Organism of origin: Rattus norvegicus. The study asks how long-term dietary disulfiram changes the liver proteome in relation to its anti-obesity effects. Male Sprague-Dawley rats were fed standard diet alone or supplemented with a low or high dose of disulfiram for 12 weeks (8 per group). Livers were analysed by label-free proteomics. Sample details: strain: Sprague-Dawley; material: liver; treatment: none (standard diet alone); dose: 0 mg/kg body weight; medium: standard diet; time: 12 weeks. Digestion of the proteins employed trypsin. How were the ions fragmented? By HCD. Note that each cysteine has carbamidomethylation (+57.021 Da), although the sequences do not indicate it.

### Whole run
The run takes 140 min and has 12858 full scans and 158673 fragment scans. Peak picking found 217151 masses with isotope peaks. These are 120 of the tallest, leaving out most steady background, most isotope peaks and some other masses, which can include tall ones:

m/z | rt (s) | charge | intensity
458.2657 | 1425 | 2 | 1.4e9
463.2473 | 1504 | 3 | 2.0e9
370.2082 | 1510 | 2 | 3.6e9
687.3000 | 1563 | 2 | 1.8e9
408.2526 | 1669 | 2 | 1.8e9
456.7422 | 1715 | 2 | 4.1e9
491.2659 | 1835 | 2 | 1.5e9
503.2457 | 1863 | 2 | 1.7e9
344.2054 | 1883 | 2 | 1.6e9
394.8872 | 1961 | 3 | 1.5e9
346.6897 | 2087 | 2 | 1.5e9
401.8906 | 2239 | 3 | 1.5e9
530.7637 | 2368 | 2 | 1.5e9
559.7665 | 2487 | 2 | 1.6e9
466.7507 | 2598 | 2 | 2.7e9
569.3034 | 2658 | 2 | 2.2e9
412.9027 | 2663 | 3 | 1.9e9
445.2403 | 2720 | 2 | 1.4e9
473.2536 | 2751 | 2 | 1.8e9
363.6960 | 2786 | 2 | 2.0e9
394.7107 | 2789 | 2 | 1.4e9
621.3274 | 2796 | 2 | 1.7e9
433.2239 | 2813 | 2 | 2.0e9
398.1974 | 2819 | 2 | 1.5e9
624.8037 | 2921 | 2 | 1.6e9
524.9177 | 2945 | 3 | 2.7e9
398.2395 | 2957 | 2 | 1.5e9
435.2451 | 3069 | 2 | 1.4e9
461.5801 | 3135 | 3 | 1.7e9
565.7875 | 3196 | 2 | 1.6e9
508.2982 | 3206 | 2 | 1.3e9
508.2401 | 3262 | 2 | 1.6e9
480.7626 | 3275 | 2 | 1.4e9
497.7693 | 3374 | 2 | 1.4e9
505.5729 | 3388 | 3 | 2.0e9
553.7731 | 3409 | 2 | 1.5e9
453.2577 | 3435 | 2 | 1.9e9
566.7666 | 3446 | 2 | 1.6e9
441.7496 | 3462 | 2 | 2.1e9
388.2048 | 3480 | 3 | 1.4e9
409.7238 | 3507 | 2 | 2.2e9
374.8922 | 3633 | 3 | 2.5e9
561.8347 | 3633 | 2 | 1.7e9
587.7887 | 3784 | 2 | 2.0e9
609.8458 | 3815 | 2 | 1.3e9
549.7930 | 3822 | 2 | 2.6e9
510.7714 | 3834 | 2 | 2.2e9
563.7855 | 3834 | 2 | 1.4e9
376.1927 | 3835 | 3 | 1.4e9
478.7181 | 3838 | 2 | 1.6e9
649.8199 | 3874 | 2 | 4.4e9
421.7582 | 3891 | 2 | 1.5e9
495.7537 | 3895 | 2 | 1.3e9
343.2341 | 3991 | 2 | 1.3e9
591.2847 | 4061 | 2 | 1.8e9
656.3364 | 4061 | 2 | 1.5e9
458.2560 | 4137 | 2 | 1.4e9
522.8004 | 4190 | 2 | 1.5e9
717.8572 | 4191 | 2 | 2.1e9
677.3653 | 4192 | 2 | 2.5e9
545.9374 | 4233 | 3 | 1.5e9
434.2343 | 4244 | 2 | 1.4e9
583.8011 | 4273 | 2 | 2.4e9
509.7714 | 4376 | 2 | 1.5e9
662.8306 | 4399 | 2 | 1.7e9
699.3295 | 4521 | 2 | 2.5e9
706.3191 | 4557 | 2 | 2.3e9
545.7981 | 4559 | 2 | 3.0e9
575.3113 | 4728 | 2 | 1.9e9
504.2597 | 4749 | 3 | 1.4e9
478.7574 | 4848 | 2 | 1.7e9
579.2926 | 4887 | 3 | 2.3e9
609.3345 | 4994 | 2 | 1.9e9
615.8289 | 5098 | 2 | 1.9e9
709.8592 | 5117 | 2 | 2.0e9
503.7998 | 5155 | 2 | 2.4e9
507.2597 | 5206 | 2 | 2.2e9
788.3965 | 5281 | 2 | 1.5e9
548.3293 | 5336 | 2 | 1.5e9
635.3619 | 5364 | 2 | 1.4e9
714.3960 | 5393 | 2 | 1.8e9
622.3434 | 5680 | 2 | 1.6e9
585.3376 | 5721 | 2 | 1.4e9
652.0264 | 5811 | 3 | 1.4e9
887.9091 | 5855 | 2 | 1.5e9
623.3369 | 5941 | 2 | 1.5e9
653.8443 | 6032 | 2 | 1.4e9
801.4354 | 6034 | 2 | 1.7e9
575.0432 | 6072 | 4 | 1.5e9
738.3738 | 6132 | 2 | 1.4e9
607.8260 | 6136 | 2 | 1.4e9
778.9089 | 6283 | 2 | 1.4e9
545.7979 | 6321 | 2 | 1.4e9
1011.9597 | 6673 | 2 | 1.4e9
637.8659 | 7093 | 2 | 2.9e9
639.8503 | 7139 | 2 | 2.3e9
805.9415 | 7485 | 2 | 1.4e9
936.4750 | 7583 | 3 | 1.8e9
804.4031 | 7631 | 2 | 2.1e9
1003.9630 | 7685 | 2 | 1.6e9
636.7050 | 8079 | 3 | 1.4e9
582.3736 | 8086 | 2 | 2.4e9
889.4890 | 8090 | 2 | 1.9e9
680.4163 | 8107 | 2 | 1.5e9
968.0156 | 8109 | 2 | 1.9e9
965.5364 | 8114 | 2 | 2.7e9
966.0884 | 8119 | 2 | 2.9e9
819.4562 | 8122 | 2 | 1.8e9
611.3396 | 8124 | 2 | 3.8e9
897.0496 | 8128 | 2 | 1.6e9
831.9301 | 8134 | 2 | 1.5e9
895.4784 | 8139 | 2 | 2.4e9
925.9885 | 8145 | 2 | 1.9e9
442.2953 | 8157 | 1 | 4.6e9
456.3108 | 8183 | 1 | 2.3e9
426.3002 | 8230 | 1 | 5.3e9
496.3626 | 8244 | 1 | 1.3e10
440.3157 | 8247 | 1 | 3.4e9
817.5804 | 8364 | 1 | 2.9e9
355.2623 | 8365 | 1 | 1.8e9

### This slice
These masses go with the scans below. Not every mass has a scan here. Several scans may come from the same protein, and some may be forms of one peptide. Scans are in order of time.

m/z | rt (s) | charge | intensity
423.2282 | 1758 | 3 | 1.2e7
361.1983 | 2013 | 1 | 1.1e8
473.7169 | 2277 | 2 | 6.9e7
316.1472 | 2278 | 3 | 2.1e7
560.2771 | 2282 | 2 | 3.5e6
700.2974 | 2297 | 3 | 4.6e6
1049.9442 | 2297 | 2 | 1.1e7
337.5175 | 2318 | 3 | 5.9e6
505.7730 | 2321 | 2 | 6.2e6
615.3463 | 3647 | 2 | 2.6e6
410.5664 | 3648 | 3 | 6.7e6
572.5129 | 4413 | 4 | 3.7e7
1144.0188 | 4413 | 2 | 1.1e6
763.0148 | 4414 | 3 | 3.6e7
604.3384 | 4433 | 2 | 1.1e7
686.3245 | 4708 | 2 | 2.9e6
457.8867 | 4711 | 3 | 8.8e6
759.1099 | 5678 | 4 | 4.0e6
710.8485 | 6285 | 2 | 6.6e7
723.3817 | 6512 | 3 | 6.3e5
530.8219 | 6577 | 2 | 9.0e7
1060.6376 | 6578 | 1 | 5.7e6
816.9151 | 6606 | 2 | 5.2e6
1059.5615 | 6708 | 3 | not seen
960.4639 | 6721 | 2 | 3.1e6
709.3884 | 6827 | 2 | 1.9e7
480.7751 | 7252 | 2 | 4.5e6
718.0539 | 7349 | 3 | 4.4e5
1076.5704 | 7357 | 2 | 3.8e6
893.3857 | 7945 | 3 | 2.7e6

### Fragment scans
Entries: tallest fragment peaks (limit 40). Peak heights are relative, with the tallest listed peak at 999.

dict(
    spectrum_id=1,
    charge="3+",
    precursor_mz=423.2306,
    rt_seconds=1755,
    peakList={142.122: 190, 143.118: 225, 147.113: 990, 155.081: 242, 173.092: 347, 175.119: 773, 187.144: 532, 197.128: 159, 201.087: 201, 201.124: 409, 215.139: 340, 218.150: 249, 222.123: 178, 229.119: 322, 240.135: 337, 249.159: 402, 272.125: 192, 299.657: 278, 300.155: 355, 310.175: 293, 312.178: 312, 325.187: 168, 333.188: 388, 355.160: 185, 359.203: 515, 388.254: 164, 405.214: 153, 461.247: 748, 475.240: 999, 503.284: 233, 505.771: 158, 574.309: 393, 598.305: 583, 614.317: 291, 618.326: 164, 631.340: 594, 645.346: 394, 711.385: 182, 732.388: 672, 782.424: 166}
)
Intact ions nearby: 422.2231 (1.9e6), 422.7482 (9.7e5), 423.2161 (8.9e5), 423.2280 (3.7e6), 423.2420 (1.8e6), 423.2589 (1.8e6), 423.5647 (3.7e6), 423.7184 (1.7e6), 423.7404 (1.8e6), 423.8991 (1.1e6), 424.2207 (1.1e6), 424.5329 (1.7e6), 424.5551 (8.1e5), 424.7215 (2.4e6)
Peptide call: EKDLALHQTGR (near certain)
Source protein: L-2-hydroxyglutarate dehydrogenase, mitochondrial (L2hgdh, D3ZVS2)
What each peak is: y1 = 175.12 | y4-H2O^2 = 222.12 | b2-H2O = 240.14 | y5^2 = 299.66 | DLA internal = 300.16 | y3 = 333.19 | b3-H2O = 355.16 | y4 = 461.25 | y9^2 = 505.77 | y5 = 598.31 | y6 = 711.39 | y7 = 782.42

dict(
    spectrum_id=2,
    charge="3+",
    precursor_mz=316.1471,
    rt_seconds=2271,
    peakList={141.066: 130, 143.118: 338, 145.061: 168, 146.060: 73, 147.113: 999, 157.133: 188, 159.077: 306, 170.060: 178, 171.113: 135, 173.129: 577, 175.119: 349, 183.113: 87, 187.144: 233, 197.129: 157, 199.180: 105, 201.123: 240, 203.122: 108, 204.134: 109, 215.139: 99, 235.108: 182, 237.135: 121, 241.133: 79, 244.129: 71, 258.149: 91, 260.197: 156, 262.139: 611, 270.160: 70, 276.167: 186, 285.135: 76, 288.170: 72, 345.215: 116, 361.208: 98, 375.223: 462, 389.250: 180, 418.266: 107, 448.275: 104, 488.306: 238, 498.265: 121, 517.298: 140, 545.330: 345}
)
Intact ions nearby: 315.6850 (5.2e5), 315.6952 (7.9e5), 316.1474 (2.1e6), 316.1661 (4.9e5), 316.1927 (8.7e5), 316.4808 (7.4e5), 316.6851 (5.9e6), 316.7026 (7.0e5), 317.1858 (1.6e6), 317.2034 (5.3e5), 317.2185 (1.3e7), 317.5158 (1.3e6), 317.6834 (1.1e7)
Peptide call: DADFHVDK (near certain)
Source protein: Alpha-1-antiproteinase (Serpina1, P17475)
What each peak is: y1 = 147.11 | a2 = 159.08 | y2-H2O = 244.13 | y2 = 262.14 | y3 = 361.21 | y4 = 498.27

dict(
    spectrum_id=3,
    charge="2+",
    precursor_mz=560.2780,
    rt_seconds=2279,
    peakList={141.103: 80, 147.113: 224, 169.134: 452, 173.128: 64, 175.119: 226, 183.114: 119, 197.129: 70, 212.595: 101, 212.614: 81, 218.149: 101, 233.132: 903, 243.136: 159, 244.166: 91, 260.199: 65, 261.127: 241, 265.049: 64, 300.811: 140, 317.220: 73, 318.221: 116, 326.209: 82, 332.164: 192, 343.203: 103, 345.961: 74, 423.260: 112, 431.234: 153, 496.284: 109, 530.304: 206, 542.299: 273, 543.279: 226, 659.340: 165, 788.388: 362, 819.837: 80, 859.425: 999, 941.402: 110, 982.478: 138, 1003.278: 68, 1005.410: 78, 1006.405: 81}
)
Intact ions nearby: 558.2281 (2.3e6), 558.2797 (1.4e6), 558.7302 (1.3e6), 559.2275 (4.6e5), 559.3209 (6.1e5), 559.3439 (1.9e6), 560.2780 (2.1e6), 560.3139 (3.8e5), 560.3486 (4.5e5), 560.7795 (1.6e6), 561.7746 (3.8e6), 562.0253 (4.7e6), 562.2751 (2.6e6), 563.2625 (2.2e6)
Peptide call: M(+15.99)IAEEVQQR (near certain)
Source protein: L-2-hydroxyglutarate dehydrogenase, mitochondrial (L2hgdh, D3ZVS2)
What each peak is: y1 = 175.12 | b2-CH4SO = 197.13 | a2 = 233.13 | b2 = 261.13 | b3 = 332.16 | y3 = 431.23 | y4 = 530.30 | y5 = 659.34 | y6 = 788.39 | y7 = 859.43

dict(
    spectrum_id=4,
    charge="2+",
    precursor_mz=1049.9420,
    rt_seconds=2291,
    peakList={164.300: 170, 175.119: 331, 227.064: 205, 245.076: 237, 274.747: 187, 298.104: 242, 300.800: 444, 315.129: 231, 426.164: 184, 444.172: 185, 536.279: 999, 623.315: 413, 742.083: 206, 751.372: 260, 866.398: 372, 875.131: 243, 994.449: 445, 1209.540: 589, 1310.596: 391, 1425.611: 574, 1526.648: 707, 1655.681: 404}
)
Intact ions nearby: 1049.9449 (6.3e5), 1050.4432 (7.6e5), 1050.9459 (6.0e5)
Peptide call: EDAQETDTSQQDQSPTYR (near certain)
Source protein: Alpha-1-antiproteinase (Serpina1, P17475)
What each peak is: y1 = 175.12 | b2-H2O = 227.06 | b2 = 245.08 | b3-H2O = 298.10 | DAQ internal = 315.13 | b4-H2O = 426.16 | b4 = 444.17 | y4 = 536.28 | y5 = 623.32 | y6 = 751.37 | y7 = 866.40 | y8 = 994.45 | y10 = 1209.54 | y11 = 1310.60 | y12 = 1425.61 | y13 = 1526.65

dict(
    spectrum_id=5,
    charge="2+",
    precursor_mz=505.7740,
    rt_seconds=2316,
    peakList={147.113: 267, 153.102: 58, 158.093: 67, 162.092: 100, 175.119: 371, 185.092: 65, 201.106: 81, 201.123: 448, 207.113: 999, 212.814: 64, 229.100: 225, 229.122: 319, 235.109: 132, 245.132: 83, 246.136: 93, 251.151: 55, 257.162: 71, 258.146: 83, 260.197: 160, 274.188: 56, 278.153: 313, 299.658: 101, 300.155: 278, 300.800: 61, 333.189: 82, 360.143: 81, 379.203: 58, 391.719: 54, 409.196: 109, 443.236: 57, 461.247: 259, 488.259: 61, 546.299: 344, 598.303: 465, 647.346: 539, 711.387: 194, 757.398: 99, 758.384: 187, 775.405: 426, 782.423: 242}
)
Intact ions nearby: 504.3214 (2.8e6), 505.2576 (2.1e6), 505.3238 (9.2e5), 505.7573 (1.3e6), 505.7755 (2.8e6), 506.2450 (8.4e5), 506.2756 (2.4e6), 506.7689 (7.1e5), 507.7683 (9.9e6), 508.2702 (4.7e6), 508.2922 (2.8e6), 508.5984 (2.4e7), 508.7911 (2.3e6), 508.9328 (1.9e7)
Compared with scan 1, the neutral mass is about 257.14 Da lighter. Shared peaks include that scan's y1, y3, y4, y5, y5^2, y6 and y7.
Peptide call: DLALHQTGR (near certain)
Source protein: L-2-hydroxyglutarate dehydrogenase, mitochondrial (L2hgdh, D3ZVS2)
What each peak is: y1-NH3 = 158.09 | y1 = 175.12 | a2 = 201.12 | b2 = 229.12 | y5^2 = 299.66 | b3 = 300.16 | y3 = 333.19 | y7^2 = 391.72 | y4-H2O = 443.24 | y4 = 461.25 | y5 = 598.30 | y6 = 711.39 | y7 = 782.42

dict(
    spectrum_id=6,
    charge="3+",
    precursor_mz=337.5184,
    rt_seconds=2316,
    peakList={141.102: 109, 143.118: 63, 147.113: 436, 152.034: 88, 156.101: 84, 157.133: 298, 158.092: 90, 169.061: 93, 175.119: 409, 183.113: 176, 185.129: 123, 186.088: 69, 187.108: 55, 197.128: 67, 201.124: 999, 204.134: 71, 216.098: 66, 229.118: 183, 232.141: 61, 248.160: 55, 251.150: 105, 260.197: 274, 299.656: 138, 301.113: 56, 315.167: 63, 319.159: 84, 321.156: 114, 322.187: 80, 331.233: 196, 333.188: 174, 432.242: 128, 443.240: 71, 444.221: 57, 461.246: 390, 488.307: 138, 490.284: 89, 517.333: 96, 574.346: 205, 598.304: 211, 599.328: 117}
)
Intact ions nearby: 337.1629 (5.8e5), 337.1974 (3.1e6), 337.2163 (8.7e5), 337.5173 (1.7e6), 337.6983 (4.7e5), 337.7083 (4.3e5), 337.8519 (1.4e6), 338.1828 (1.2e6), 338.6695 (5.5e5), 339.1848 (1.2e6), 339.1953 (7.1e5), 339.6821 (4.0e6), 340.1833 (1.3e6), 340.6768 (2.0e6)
The same neutral mass as scan 5, in a different charge state and at about the same time. The peaks in common include scan 5's b2, y1, y3, y4, y5 and y5^2.
Peptide call: DLALHQTGR (near certain)
Source protein: L-2-hydroxyglutarate dehydrogenase, mitochondrial (L2hgdh, D3ZVS2)
What each peak is: LA-CO internal = 157.13 | y1-NH3 = 158.09 | y1 = 175.12 | LA internal = 185.13 | a2 = 201.12 | b2 = 229.12 | y2 = 232.14 | LH internal = 251.15 | y5^2 = 299.66 | ALH internal = 322.19 | y3 = 333.19 | y4-H2O = 443.24 | y4-NH3 = 444.22 | y4 = 461.25 | y5 = 598.30

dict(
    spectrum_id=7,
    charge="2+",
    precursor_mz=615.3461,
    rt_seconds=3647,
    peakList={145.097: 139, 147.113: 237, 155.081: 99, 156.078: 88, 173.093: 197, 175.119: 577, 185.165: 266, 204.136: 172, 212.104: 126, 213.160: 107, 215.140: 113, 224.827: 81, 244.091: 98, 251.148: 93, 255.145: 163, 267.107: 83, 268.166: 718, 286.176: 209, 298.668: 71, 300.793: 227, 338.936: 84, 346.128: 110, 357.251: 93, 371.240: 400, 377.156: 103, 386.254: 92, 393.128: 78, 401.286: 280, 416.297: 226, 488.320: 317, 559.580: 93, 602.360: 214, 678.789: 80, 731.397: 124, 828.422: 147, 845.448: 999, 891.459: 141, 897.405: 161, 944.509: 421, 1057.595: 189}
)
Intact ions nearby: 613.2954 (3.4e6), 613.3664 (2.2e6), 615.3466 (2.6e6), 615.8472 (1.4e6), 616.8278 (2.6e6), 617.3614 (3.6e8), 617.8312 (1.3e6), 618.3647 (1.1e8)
Peptide call: ATLVNEADKLR (near certain)
Source protein: Aminopeptidase N (Anpep, P15684)
What each peak is: a2 = 145.10 | b2-H2O = 155.08 | b2 = 173.09 | y1 = 175.12 | LV-CO internal = 185.17 | LV internal = 213.16 | TL internal = 215.14 | NE internal = 244.09 | b3-H2O = 268.17 | b3 = 286.18 | y3 = 416.30 | y5 = 602.36 | y6 = 731.40 | y7-NH3 = 828.42 | y7 = 845.45 | y8 = 944.51 | y9 = 1057.60

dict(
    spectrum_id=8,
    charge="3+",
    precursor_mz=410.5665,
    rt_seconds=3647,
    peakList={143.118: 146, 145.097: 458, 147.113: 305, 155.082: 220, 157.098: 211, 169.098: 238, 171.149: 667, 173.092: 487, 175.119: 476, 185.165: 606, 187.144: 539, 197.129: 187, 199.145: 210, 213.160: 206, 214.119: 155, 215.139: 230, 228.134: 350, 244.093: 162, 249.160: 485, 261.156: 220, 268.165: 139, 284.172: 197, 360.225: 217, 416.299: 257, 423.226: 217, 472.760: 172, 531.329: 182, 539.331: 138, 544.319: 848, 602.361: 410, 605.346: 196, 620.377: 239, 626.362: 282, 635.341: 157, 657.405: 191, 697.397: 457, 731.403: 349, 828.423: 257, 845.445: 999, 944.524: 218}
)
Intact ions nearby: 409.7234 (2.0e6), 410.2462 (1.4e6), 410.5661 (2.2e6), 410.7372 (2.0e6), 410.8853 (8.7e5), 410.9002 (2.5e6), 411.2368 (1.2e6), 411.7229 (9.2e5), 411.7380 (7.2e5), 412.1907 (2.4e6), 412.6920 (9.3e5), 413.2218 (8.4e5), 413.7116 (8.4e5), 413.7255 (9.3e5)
The same neutral mass as scan 7, at another charge and at about the same time. The peaks in common include that scan's b2, y1, y3, y5, y6, y7 and y8.
Peptide call: ATLVNEADKLR (near certain)
Source protein: Aminopeptidase N (Anpep, P15684)
What each peak is: a2 = 145.10 | b2-H2O = 155.08 | b2 = 173.09 | y1 = 175.12 | b3-H2O = 268.17 | y3 = 416.30 | y7^2 = 423.23 | y8^2 = 472.76 | y4 = 531.33 | y5 = 602.36 | y6 = 731.40 | y7-NH3 = 828.42 | y7 = 845.45 | y8 = 944.52

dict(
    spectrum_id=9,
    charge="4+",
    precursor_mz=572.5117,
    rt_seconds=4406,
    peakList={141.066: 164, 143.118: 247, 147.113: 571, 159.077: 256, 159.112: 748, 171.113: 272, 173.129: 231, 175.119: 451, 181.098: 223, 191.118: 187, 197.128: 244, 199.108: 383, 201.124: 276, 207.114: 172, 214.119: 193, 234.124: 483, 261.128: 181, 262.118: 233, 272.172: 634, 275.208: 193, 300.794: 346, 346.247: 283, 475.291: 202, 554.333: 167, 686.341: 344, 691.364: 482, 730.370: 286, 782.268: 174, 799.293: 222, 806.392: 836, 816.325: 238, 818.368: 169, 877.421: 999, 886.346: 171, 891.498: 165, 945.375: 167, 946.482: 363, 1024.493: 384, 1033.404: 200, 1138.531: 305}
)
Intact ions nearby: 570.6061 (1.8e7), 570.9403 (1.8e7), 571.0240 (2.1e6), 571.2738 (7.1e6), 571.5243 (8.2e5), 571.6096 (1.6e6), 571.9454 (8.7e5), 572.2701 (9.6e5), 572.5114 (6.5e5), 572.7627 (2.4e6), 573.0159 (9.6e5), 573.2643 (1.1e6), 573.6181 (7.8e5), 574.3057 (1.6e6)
Peptide call: NNYHSEAFSVNFADSEEAKK (near certain)
Source protein: Alpha-1-antiproteinase (Serpina1, P17475)
What each peak is: y1 = 147.11 | y2 = 275.21 | y3 = 346.25 | y4 = 475.29 | y6 = 691.36 | b7-NH3 = 799.29 | y7 = 806.39 | b7 = 816.33 | y8 = 877.42 | b8-H2O = 945.38 | y9 = 1024.49 | b9-NH3 = 1033.40 | y10 = 1138.53

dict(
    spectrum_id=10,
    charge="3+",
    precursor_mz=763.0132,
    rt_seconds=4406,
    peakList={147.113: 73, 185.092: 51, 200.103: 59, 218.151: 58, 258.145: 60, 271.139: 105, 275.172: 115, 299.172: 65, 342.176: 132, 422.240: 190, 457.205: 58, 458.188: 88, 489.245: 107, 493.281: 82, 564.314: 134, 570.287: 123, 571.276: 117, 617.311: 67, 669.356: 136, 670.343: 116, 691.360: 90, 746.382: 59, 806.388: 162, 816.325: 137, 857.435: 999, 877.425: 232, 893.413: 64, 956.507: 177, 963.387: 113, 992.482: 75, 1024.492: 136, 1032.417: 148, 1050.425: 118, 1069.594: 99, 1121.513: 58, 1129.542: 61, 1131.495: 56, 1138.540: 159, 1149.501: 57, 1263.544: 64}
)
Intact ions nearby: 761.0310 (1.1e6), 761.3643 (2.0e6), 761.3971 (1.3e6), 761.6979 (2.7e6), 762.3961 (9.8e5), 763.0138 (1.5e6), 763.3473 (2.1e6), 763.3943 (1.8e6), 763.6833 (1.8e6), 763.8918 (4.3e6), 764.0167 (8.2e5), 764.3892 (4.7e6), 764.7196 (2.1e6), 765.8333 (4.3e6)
The same neutral mass as scan 9, in a different charge state and at about the same time. The peaks in common include that scan's b7, y1, y6, y7, y8, y9 and y10.
Peptide call: NNYHSEAFSVNFADSEEAKK (very likely)
Source protein: Alpha-1-antiproteinase (Serpina1, P17475)
What each peak is: y1 = 147.11 | y6 = 691.36 | y7 = 806.39 | b7 = 816.33 | y8 = 877.43 | b8 = 963.39 | y9 = 1024.49 | b9-H2O = 1032.42 | b9 = 1050.43 | y10-NH3 = 1121.51 | y10 = 1138.54 | b10 = 1149.50 | b11 = 1263.54

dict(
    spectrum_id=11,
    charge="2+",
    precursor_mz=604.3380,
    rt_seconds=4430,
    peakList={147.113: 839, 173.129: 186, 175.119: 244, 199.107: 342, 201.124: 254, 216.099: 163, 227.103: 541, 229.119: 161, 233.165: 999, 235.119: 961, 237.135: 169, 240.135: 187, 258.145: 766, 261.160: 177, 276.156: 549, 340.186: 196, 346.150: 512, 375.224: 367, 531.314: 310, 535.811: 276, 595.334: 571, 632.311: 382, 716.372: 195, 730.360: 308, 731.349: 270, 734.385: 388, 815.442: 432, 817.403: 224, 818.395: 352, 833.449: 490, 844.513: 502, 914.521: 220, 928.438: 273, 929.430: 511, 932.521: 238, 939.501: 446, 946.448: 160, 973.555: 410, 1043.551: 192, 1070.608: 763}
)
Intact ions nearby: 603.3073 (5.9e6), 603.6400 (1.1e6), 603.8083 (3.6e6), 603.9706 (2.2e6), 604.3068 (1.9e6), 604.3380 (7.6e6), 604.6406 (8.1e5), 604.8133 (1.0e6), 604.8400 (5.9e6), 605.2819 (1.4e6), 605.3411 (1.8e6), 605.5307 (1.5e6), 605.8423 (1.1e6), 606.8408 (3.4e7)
Peptide call: HPELSIGVVEK (near certain)
Source protein: L-2-hydroxyglutarate dehydrogenase, mitochondrial (L2hgdh, D3ZVS2)
What each peak is: y1 = 147.11 | LS-CO internal = 173.13 | PE-CO internal = 199.11 | LS internal = 201.12 | PE internal = 227.10 | VE internal = 229.12 | b2 = 235.12 | y2-H2O = 258.15 | y2 = 276.16 | PEL internal = 340.19 | b3-H2O = 346.15 | y3 = 375.22 | y5 = 531.31 | y10^2 = 535.81 | precursor-H2O^2 = 595.33 | b7-H2O = 716.37 | b7 = 734.39 | b8-H2O = 815.44 | b8 = 833.45 | y8 = 844.51 | b9-H2O = 914.52 | b9 = 932.52 | y9 = 973.56 | b10-H2O = 1043.55 | y10 = 1070.61

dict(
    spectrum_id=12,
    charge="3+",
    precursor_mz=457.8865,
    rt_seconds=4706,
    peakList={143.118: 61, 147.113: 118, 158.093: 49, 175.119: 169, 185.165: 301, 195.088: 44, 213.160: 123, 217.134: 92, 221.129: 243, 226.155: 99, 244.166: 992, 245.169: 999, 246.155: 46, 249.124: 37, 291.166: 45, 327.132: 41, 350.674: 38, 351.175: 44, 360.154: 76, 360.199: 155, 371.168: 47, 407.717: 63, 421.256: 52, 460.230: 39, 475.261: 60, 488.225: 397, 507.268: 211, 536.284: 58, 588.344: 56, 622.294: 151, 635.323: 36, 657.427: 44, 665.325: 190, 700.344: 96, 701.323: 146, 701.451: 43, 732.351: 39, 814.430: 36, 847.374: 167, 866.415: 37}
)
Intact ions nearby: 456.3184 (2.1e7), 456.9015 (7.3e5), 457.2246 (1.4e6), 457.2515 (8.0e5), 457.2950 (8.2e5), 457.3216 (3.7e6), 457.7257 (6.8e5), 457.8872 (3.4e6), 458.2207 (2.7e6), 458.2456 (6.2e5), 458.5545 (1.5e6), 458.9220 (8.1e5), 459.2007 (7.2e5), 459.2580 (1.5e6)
Peptide call: EGYRPFDFNAR (near certain)
Source protein: L-2-hydroxyglutarate dehydrogenase, mitochondrial (L2hgdh, D3ZVS2)
What each peak is: y1-NH3 = 158.09 | y1 = 175.12 | y2 = 246.16 | PFD internal = 360.15 | y3 = 360.20 | b4-H2O = 488.23 | y4 = 507.27 | y5 = 622.29 | b6-H2O = 732.35 | b7-H2O = 847.37 | y7 = 866.42

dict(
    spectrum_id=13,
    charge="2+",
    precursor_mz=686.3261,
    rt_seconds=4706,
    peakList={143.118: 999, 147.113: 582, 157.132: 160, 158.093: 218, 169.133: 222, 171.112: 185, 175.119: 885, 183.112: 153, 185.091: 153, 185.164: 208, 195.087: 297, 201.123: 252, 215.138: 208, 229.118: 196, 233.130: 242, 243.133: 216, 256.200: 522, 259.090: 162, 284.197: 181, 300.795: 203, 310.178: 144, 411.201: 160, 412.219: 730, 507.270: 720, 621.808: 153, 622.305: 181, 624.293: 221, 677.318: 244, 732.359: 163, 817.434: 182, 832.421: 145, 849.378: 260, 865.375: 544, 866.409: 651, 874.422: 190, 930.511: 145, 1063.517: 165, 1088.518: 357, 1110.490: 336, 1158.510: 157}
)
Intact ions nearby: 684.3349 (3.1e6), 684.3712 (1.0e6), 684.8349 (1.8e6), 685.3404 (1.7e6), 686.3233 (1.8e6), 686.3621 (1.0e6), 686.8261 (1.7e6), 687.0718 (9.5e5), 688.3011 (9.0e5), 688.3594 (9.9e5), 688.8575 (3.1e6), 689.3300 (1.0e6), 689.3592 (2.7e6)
The same neutral mass as scan 12, at another charge and at about the same time. Recurring here: scan 12's y1, y4, y5 and y7.
Peptide call: EGYRPFDFNAR (near certain)
Source protein: L-2-hydroxyglutarate dehydrogenase, mitochondrial (L2hgdh, D3ZVS2)
What each peak is: y1-NH3 = 158.09 | y1 = 175.12 | y4 = 507.27 | y10^2 = 621.81 | y5 = 622.31 | precursor-H2O^2 = 677.32 | b6-H2O = 732.36 | y7-NH3 = 849.38 | b7 = 865.38 | y7 = 866.41

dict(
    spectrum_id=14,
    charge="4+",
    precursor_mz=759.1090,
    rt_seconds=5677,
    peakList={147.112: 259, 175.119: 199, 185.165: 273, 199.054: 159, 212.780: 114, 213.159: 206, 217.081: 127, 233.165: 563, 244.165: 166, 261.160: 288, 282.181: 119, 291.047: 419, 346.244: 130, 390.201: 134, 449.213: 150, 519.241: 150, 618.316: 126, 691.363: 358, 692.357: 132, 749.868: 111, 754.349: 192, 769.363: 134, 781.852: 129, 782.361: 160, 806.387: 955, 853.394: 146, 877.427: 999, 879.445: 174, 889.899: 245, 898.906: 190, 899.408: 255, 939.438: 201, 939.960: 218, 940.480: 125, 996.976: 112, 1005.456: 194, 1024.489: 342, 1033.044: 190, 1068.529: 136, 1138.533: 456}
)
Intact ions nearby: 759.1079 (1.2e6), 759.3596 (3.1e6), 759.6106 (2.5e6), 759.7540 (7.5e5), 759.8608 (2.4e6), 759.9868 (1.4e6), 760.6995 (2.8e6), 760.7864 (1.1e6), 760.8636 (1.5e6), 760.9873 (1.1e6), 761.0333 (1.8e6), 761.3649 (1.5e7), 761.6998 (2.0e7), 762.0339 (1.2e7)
Peptide call: FLEEVKN(+0.98)NYHSEAFSVNFADSEEAKK (toss-up) / FLEEVKNN(+0.98)YHSEAFSVNFADSEEAKK (toss-up)
The doubt is over which residue is modified.
Source protein: Alpha-1-antiproteinase (Serpina1, P17475)
What each peak is (top candidate): y1 = 147.11 | SE internal = 217.08 | a2 = 233.17 | b2 = 261.16 | y3 = 346.24 | b3 = 390.20 | b4 = 519.24 | b5 = 618.32 | y6 = 691.36 | b13^2 = 781.85 | y7 = 806.39 | y8 = 877.43 | b15-H2O^2 = 889.90 | b15^2 = 898.91 | b15^2 iso1 = 899.41 | b16-H2O^2 = 939.44 | b17^2 = 1005.46 | y9 = 1024.49 | b9 = 1138.53

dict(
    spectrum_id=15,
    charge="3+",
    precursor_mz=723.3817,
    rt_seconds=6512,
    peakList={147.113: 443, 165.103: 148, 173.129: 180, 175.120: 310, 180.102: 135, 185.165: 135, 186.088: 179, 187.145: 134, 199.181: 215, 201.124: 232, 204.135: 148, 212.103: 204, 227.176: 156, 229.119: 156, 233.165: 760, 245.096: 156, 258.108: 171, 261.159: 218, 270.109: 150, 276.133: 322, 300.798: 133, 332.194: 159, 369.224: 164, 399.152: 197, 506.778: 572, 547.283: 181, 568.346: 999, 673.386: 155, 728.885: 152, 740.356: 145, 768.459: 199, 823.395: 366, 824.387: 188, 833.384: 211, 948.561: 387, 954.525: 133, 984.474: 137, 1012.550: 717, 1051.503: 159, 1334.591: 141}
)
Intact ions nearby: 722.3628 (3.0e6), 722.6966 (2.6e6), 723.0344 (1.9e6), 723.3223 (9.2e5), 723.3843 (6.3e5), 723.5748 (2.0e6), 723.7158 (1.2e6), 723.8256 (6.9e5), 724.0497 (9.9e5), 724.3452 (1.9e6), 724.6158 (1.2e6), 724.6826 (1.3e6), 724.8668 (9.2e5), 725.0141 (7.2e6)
Peptide call: GTEAAGATVVEAVPM(+15.99)SLPPQVK (toss-up)
Source protein: Alpha-1-antiproteinase (Serpina1, P17475), if the peptide is right
What each peak is: y1 = 147.11 | b3-H2O = 270.11 | y9^2 = 506.78 | y5 = 568.35 | b9-H2O = 740.36 | y7 = 768.46 | y9 = 1012.55

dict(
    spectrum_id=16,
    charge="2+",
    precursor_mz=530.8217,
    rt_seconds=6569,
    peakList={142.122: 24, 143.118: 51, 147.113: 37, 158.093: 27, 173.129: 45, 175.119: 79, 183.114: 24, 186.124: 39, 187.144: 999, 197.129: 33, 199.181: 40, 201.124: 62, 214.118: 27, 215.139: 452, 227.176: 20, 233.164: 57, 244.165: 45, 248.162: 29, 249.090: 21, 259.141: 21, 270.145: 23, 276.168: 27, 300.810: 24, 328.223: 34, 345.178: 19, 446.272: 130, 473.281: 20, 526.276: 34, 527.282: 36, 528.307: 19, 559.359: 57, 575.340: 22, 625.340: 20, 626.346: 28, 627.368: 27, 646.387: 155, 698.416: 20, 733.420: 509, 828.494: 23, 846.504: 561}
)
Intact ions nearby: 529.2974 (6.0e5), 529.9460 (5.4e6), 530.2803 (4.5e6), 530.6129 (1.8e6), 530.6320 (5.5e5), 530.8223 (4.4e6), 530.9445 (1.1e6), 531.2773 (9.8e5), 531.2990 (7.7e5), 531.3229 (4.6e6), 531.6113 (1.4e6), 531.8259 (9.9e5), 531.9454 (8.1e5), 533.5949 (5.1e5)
Peptide call: TLLSSLGITR (near certain)
Source protein: Alpha-1-antiproteinase (Serpina1, P17475)
What each peak is: y1-NH3 = 158.09 | LS-CO internal = 173.13 | y1 = 175.12 | LS-H2O internal = 183.11 | a2 = 187.14 | b2-H2O = 197.13 | LL-CO internal = 199.18 | LS internal = 201.12 | b2 = 215.14 | LL internal = 227.18 | y2-NH3 = 259.14 | y2 = 276.17 | b3 = 328.22 | SSLG internal = 345.18 | y4 = 446.27 | y5 = 559.36 | y6 = 646.39 | y7 = 733.42 | y8-H2O = 828.49 | y8 = 846.50

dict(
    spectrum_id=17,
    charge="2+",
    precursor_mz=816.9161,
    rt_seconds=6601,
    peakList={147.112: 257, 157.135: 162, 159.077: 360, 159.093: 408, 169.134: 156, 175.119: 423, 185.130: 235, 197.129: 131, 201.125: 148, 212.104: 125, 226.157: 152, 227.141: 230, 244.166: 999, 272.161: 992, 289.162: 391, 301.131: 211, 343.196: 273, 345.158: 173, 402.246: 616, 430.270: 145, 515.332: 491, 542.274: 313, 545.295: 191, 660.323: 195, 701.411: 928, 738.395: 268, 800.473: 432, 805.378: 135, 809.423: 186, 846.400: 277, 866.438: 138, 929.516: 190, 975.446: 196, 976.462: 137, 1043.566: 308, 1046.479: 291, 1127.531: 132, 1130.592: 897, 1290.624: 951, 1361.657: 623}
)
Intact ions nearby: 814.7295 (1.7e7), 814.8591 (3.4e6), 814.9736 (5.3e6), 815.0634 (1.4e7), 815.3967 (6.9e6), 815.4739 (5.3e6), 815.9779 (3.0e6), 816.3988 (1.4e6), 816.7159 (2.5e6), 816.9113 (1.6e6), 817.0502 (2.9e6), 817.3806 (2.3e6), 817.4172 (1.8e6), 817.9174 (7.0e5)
Peptide call: SALACSNEVWILNR (near certain)
Source protein: Aminopeptidase N (Anpep, P15684)
What each peak is: AL-CO internal = 157.14 | b2 = 159.08 | imm. W = 159.09 | y1 = 175.12 | AL internal = 185.13 | a3 = 244.17 | b3 = 272.16 | y2 = 289.16 | b4 = 343.20 | LAC internal = 345.16 | y3 = 402.25 | y4 = 515.33 | y5 = 701.41 | y6 = 800.47 | y7 = 929.52 | y8 = 1043.57 | y9 = 1130.59 | y10 = 1290.62 | y11 = 1361.66

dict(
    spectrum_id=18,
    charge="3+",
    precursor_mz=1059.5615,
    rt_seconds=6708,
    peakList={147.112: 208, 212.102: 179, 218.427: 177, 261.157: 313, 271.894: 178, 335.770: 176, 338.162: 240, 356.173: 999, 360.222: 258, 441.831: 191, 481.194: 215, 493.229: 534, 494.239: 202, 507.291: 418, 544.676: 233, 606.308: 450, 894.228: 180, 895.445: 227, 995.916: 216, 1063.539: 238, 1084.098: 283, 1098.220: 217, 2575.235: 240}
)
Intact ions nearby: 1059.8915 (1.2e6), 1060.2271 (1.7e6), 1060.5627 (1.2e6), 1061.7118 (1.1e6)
Peptide call: AFHHLLQTLNRPDSELQLNTGNGLFVNK (very likely)
Source protein: Alpha-1-antiproteinase (Serpina1, P17475)
What each peak is: y1 = 147.11 | y2 = 261.16 | b3-H2O = 338.16 | b3 = 356.17 | y3 = 360.22 | b4 = 493.23 | y4 = 507.29 | b5 = 606.31 | y10 = 1063.54

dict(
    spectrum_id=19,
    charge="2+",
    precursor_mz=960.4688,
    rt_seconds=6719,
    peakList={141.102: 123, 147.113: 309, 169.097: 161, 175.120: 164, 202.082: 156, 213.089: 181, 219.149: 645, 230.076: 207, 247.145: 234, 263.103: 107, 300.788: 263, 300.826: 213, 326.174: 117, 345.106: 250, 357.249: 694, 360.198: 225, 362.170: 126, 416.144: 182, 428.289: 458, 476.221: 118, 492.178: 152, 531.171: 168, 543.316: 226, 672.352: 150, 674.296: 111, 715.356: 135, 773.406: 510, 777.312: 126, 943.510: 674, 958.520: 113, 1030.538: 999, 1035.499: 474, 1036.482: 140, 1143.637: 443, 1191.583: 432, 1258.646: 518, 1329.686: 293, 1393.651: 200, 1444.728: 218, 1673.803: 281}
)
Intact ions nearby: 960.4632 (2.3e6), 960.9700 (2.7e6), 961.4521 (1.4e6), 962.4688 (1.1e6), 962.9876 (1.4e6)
Peptide call: VFN(+0.98)NDADLSGITEDAPLK (very likely) / VFNN(+0.98)DADLSGITEDAPLK (long shot)
The doubt is over which residue is modified.
Source protein: Alpha-1-antiproteinase (Serpina1, P17475)
What each peak is (top candidate): AP-CO internal = 141.10 | y1 = 147.11 | AP internal = 169.10 | N(+0.98)N-CO internal = 202.08 | a2 = 219.15 | N(+0.98)N internal = 230.08 | b2 = 247.15 | FN(+0.98) internal = 263.10 | N(+0.98)ND internal = 345.11 | y3 = 357.25 | b3 = 362.17 | N(+0.98)NDA internal = 416.14 | y4 = 428.29 | b4 = 476.22 | y5 = 543.32 | y6 = 672.35 | y7 = 773.41 | b7 = 777.31 | y9 = 943.51 | y10 = 1030.54 | y11 = 1143.64 | y12 = 1258.65 | y13 = 1329.69 | y14 = 1444.73 | y16 = 1673.80

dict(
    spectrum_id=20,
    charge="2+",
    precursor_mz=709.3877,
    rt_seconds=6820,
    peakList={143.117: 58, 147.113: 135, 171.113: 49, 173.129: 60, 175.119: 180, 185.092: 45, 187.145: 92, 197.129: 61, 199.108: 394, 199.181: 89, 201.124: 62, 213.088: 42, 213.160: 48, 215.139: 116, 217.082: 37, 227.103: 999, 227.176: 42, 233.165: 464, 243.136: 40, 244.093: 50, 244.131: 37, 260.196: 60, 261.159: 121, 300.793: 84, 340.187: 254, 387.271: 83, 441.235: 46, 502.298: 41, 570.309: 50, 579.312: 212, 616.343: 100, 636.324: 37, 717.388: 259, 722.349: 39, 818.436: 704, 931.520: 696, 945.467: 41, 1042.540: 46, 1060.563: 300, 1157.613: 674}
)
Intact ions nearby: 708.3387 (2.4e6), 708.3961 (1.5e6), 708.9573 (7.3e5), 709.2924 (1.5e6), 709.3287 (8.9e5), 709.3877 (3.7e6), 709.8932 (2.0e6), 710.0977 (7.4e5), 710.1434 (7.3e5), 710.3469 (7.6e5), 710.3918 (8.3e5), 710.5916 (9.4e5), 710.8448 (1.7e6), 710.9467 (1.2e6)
Peptide call: FIPEITTNDVLR (near certain)
Source protein: L-2-hydroxyglutarate dehydrogenase, mitochondrial (L2hgdh, D3ZVS2)
What each peak is: y1 = 175.12 | IT-CO internal = 187.15 | IT-H2O internal = 197.13 | PE-CO internal = 199.11 | VL internal = 213.16 | IT internal = 215.14 | PE internal = 227.10 | a2 = 233.17 | EI internal = 243.14 | b2 = 261.16 | IPE internal = 340.19 | y3 = 387.27 | PEIT internal = 441.24 | y4 = 502.30 | y10-H2O^2 = 570.31 | y10^2 = 579.31 | y5 = 616.34 | y6 = 717.39 | y7 = 818.44 | y8 = 931.52 | y9 = 1060.56 | y10 = 1157.61

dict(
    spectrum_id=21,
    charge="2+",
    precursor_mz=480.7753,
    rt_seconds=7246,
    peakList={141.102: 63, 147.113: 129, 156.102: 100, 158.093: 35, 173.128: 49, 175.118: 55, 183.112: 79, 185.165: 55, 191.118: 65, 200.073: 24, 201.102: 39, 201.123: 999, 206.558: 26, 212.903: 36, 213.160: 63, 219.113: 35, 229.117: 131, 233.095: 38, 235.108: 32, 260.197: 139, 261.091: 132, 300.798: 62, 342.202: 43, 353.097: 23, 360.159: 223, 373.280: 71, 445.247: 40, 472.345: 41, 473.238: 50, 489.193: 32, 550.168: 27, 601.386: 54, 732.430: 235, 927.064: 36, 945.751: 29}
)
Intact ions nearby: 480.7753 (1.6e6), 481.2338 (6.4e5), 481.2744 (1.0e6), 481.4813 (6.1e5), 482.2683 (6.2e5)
Peptide call: DIMEVILK (near certain)
Source protein: L-2-hydroxyglutarate dehydrogenase, mitochondrial (L2hgdh, D3ZVS2)
What each peak is: y1 = 147.11 | VI-CO internal = 185.17 | a2 = 201.12 | VI internal = 213.16 | b2 = 229.12 | ME-CO internal = 233.10 | y2 = 260.20 | ME internal = 261.09 | EVI internal = 342.20 | b3 = 360.16 | y3 = 373.28 | y4 = 472.35 | IMEV internal = 473.24 | b4 = 489.19 | y5 = 601.39 | y6 = 732.43

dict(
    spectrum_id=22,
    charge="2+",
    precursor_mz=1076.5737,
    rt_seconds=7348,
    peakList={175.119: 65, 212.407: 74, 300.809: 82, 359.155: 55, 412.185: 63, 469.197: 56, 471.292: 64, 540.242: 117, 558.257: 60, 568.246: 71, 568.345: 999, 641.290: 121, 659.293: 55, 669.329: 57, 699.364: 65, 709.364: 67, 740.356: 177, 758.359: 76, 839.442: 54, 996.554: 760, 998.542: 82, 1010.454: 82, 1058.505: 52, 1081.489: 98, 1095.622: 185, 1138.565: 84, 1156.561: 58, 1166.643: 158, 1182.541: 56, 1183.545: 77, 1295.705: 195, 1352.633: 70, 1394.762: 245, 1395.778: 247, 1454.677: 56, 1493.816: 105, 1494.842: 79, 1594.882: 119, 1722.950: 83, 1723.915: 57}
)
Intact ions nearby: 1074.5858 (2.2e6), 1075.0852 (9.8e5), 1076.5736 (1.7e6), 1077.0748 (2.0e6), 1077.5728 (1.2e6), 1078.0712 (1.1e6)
Peptide call: GTEAAGATVVEAVPMSLPPQVK (near certain)
Source protein: Alpha-1-antiproteinase (Serpina1, P17475)
What each peak is: b4 = 359.16 | b5-H2O = 412.19 | b6-H2O = 469.20 | y4 = 471.29 | b7-H2O = 540.24 | b7 = 558.26 | y5 = 568.35 | b8-H2O = 641.29 | b8 = 659.29 | b9-H2O = 740.36 | b9 = 758.36 | b10-H2O = 839.44 | y9 = 996.55 | y10 = 1095.62 | b13-H2O = 1138.57 | y11 = 1166.64 | y12 = 1295.71 | y13 = 1394.76 | y14 = 1493.82 | y15 = 1594.88 | y17 = 1722.95

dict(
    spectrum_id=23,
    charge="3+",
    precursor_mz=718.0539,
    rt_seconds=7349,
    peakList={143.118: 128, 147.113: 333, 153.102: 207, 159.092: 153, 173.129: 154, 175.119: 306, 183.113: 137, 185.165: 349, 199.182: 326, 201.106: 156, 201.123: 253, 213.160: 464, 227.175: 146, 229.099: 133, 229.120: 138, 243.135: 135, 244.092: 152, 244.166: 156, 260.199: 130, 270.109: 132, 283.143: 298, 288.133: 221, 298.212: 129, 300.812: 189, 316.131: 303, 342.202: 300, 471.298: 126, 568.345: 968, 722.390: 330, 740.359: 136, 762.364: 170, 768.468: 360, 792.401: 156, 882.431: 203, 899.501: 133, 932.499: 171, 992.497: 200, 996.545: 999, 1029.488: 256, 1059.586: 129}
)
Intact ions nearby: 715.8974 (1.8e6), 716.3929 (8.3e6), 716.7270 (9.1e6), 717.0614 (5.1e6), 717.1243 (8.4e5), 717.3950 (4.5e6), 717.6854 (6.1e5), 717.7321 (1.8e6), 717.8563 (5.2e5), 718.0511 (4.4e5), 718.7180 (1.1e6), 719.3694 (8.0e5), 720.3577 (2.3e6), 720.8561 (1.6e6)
Same neutral mass as scan 22, in a different charge state and at about the same time. Shared peaks include scan 22's y4, y5 and y9.
Peptide call: GTEAAGATVVEAVPMSLPPQVK (very likely)
Source protein: Alpha-1-antiproteinase (Serpina1, P17475)
What each peak is: y1 = 147.11 | b3-H2O = 270.11 | PMS internal = 316.13 | y4 = 471.30 | y5 = 568.35 | b9-H2O = 740.36 | y7 = 768.47 | y8 = 899.50 | y9 = 996.55

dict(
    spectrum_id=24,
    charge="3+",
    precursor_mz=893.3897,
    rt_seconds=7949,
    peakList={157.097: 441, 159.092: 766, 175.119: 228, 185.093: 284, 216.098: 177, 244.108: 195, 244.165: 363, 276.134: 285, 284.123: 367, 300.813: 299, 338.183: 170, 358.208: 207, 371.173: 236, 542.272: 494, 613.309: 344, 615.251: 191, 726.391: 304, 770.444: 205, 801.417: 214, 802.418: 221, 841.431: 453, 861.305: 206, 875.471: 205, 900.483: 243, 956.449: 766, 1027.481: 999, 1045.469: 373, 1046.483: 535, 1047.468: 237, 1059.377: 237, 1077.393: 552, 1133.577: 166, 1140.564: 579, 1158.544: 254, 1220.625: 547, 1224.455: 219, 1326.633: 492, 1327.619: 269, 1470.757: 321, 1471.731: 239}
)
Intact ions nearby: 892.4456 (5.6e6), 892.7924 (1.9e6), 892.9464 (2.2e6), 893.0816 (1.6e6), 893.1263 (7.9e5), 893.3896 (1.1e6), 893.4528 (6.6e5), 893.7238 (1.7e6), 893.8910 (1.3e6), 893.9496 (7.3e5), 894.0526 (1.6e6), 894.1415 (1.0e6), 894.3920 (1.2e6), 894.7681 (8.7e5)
Peptide call: GHQYEMDSEFQGELADDLAGFYR (near certain)
Source protein: Aminopeptidase N (Anpep, P15684)
What each peak is: y1 = 175.12 | FQ internal = 276.13 | y2 = 338.18 | y4 = 542.27 | y5 = 613.31 | b5 = 615.25 | y6 = 726.39 | y7 = 841.43 | y8 = 956.45 | y9 = 1027.48 | b9-H2O = 1059.38 | b9 = 1077.39 | y10 = 1140.56 | b10 = 1224.46 | y12 = 1326.63
Likely also present: SPWSM(+15.99)DENLMHISYEAGILENPK [z=3] - b2 = 185.09 | y2 = 244.17 | y3 = 358.21 | b3 = 371.17 | y7 = 770.44 | y10 = 1133.58 | y13 = 1470.76

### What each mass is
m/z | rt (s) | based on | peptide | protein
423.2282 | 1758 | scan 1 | EKDLALHQTGR | L2hgdh
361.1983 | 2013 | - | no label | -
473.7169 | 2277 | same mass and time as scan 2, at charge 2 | DADFHVDK | Serpina1
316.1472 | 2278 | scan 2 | DADFHVDK | Serpina1
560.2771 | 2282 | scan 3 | M(+15.99)IAEEVQQR | L2hgdh
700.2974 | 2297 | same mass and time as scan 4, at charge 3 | EDAQETDTSQQDQSPTYR | Serpina1
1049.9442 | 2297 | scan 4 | EDAQETDTSQQDQSPTYR | Serpina1
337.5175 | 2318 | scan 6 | DLALHQTGR | L2hgdh
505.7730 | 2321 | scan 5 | DLALHQTGR | L2hgdh
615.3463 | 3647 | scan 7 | ATLVNEADKLR | Anpep
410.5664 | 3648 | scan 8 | ATLVNEADKLR | Anpep
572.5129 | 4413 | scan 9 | NNYHSEAFSVNFADSEEAKK | Serpina1
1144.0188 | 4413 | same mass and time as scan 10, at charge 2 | NNYHSEAFSVNFADSEEAKK | Serpina1
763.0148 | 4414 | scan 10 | NNYHSEAFSVNFADSEEAKK | Serpina1
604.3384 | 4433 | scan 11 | HPELSIGVVEK | L2hgdh
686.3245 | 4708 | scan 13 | EGYRPFDFNAR | L2hgdh
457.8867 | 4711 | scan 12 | EGYRPFDFNAR | L2hgdh
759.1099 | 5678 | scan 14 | FLEEVKN(+0.98)NYHSEAFSVNFADSEEAKK (site uncertain) | Serpina1
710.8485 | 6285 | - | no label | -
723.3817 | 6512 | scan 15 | GTEAAGATVVEAVPM(+15.99)SLPPQVK (uncertain) | Serpina1, if the peptide is right
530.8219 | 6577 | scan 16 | TLLSSLGITR | Serpina1
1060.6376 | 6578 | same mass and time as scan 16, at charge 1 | TLLSSLGITR | Serpina1
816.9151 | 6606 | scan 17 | SALACSNEVWILNR | Anpep
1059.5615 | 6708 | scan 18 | AFHHLLQTLNRPDSELQLNTGNGLFVNK | Serpina1
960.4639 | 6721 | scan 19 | VFN(+0.98)NDADLSGITEDAPLK (site uncertain) | Serpina1
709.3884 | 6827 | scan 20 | FIPEITTNDVLR | L2hgdh
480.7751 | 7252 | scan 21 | DIMEVILK | L2hgdh
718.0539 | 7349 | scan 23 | GTEAAGATVVEAVPMSLPPQVK | Serpina1
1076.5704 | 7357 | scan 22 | GTEAAGATVVEAVPMSLPPQVK | Serpina1
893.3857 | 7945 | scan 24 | GHQYEMDSEFQGELADDLAGFYR | Anpep

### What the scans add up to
- Scans 1, 3, 5, 6, 11, 12, 13, 20 and 21: 7 peptides of L-2-hydroxyglutarate dehydrogenase, mitochondrial (L2hgdh, D3ZVS2). These scans cover residues 71-92, 336-354, 396-407 and 460-468 of its 471 residues.
- Scans 2, 4, 9, 10, 14, 16, 18, 19, 22 and 23: 8 peptides of Alpha-1-antiproteinase (Serpina1, P17475). These scans cover residues 25-42, 113-140, 148-173, 223-230, 319-346 and 362-383 of its 411 residues. Scan 15 may belong here too.
- Scans 7, 8, 17 and 24: 3 peptides of Aminopeptidase N (Anpep, P15684). These scans cover residues 173-195 and 818-842 of its 965 residues.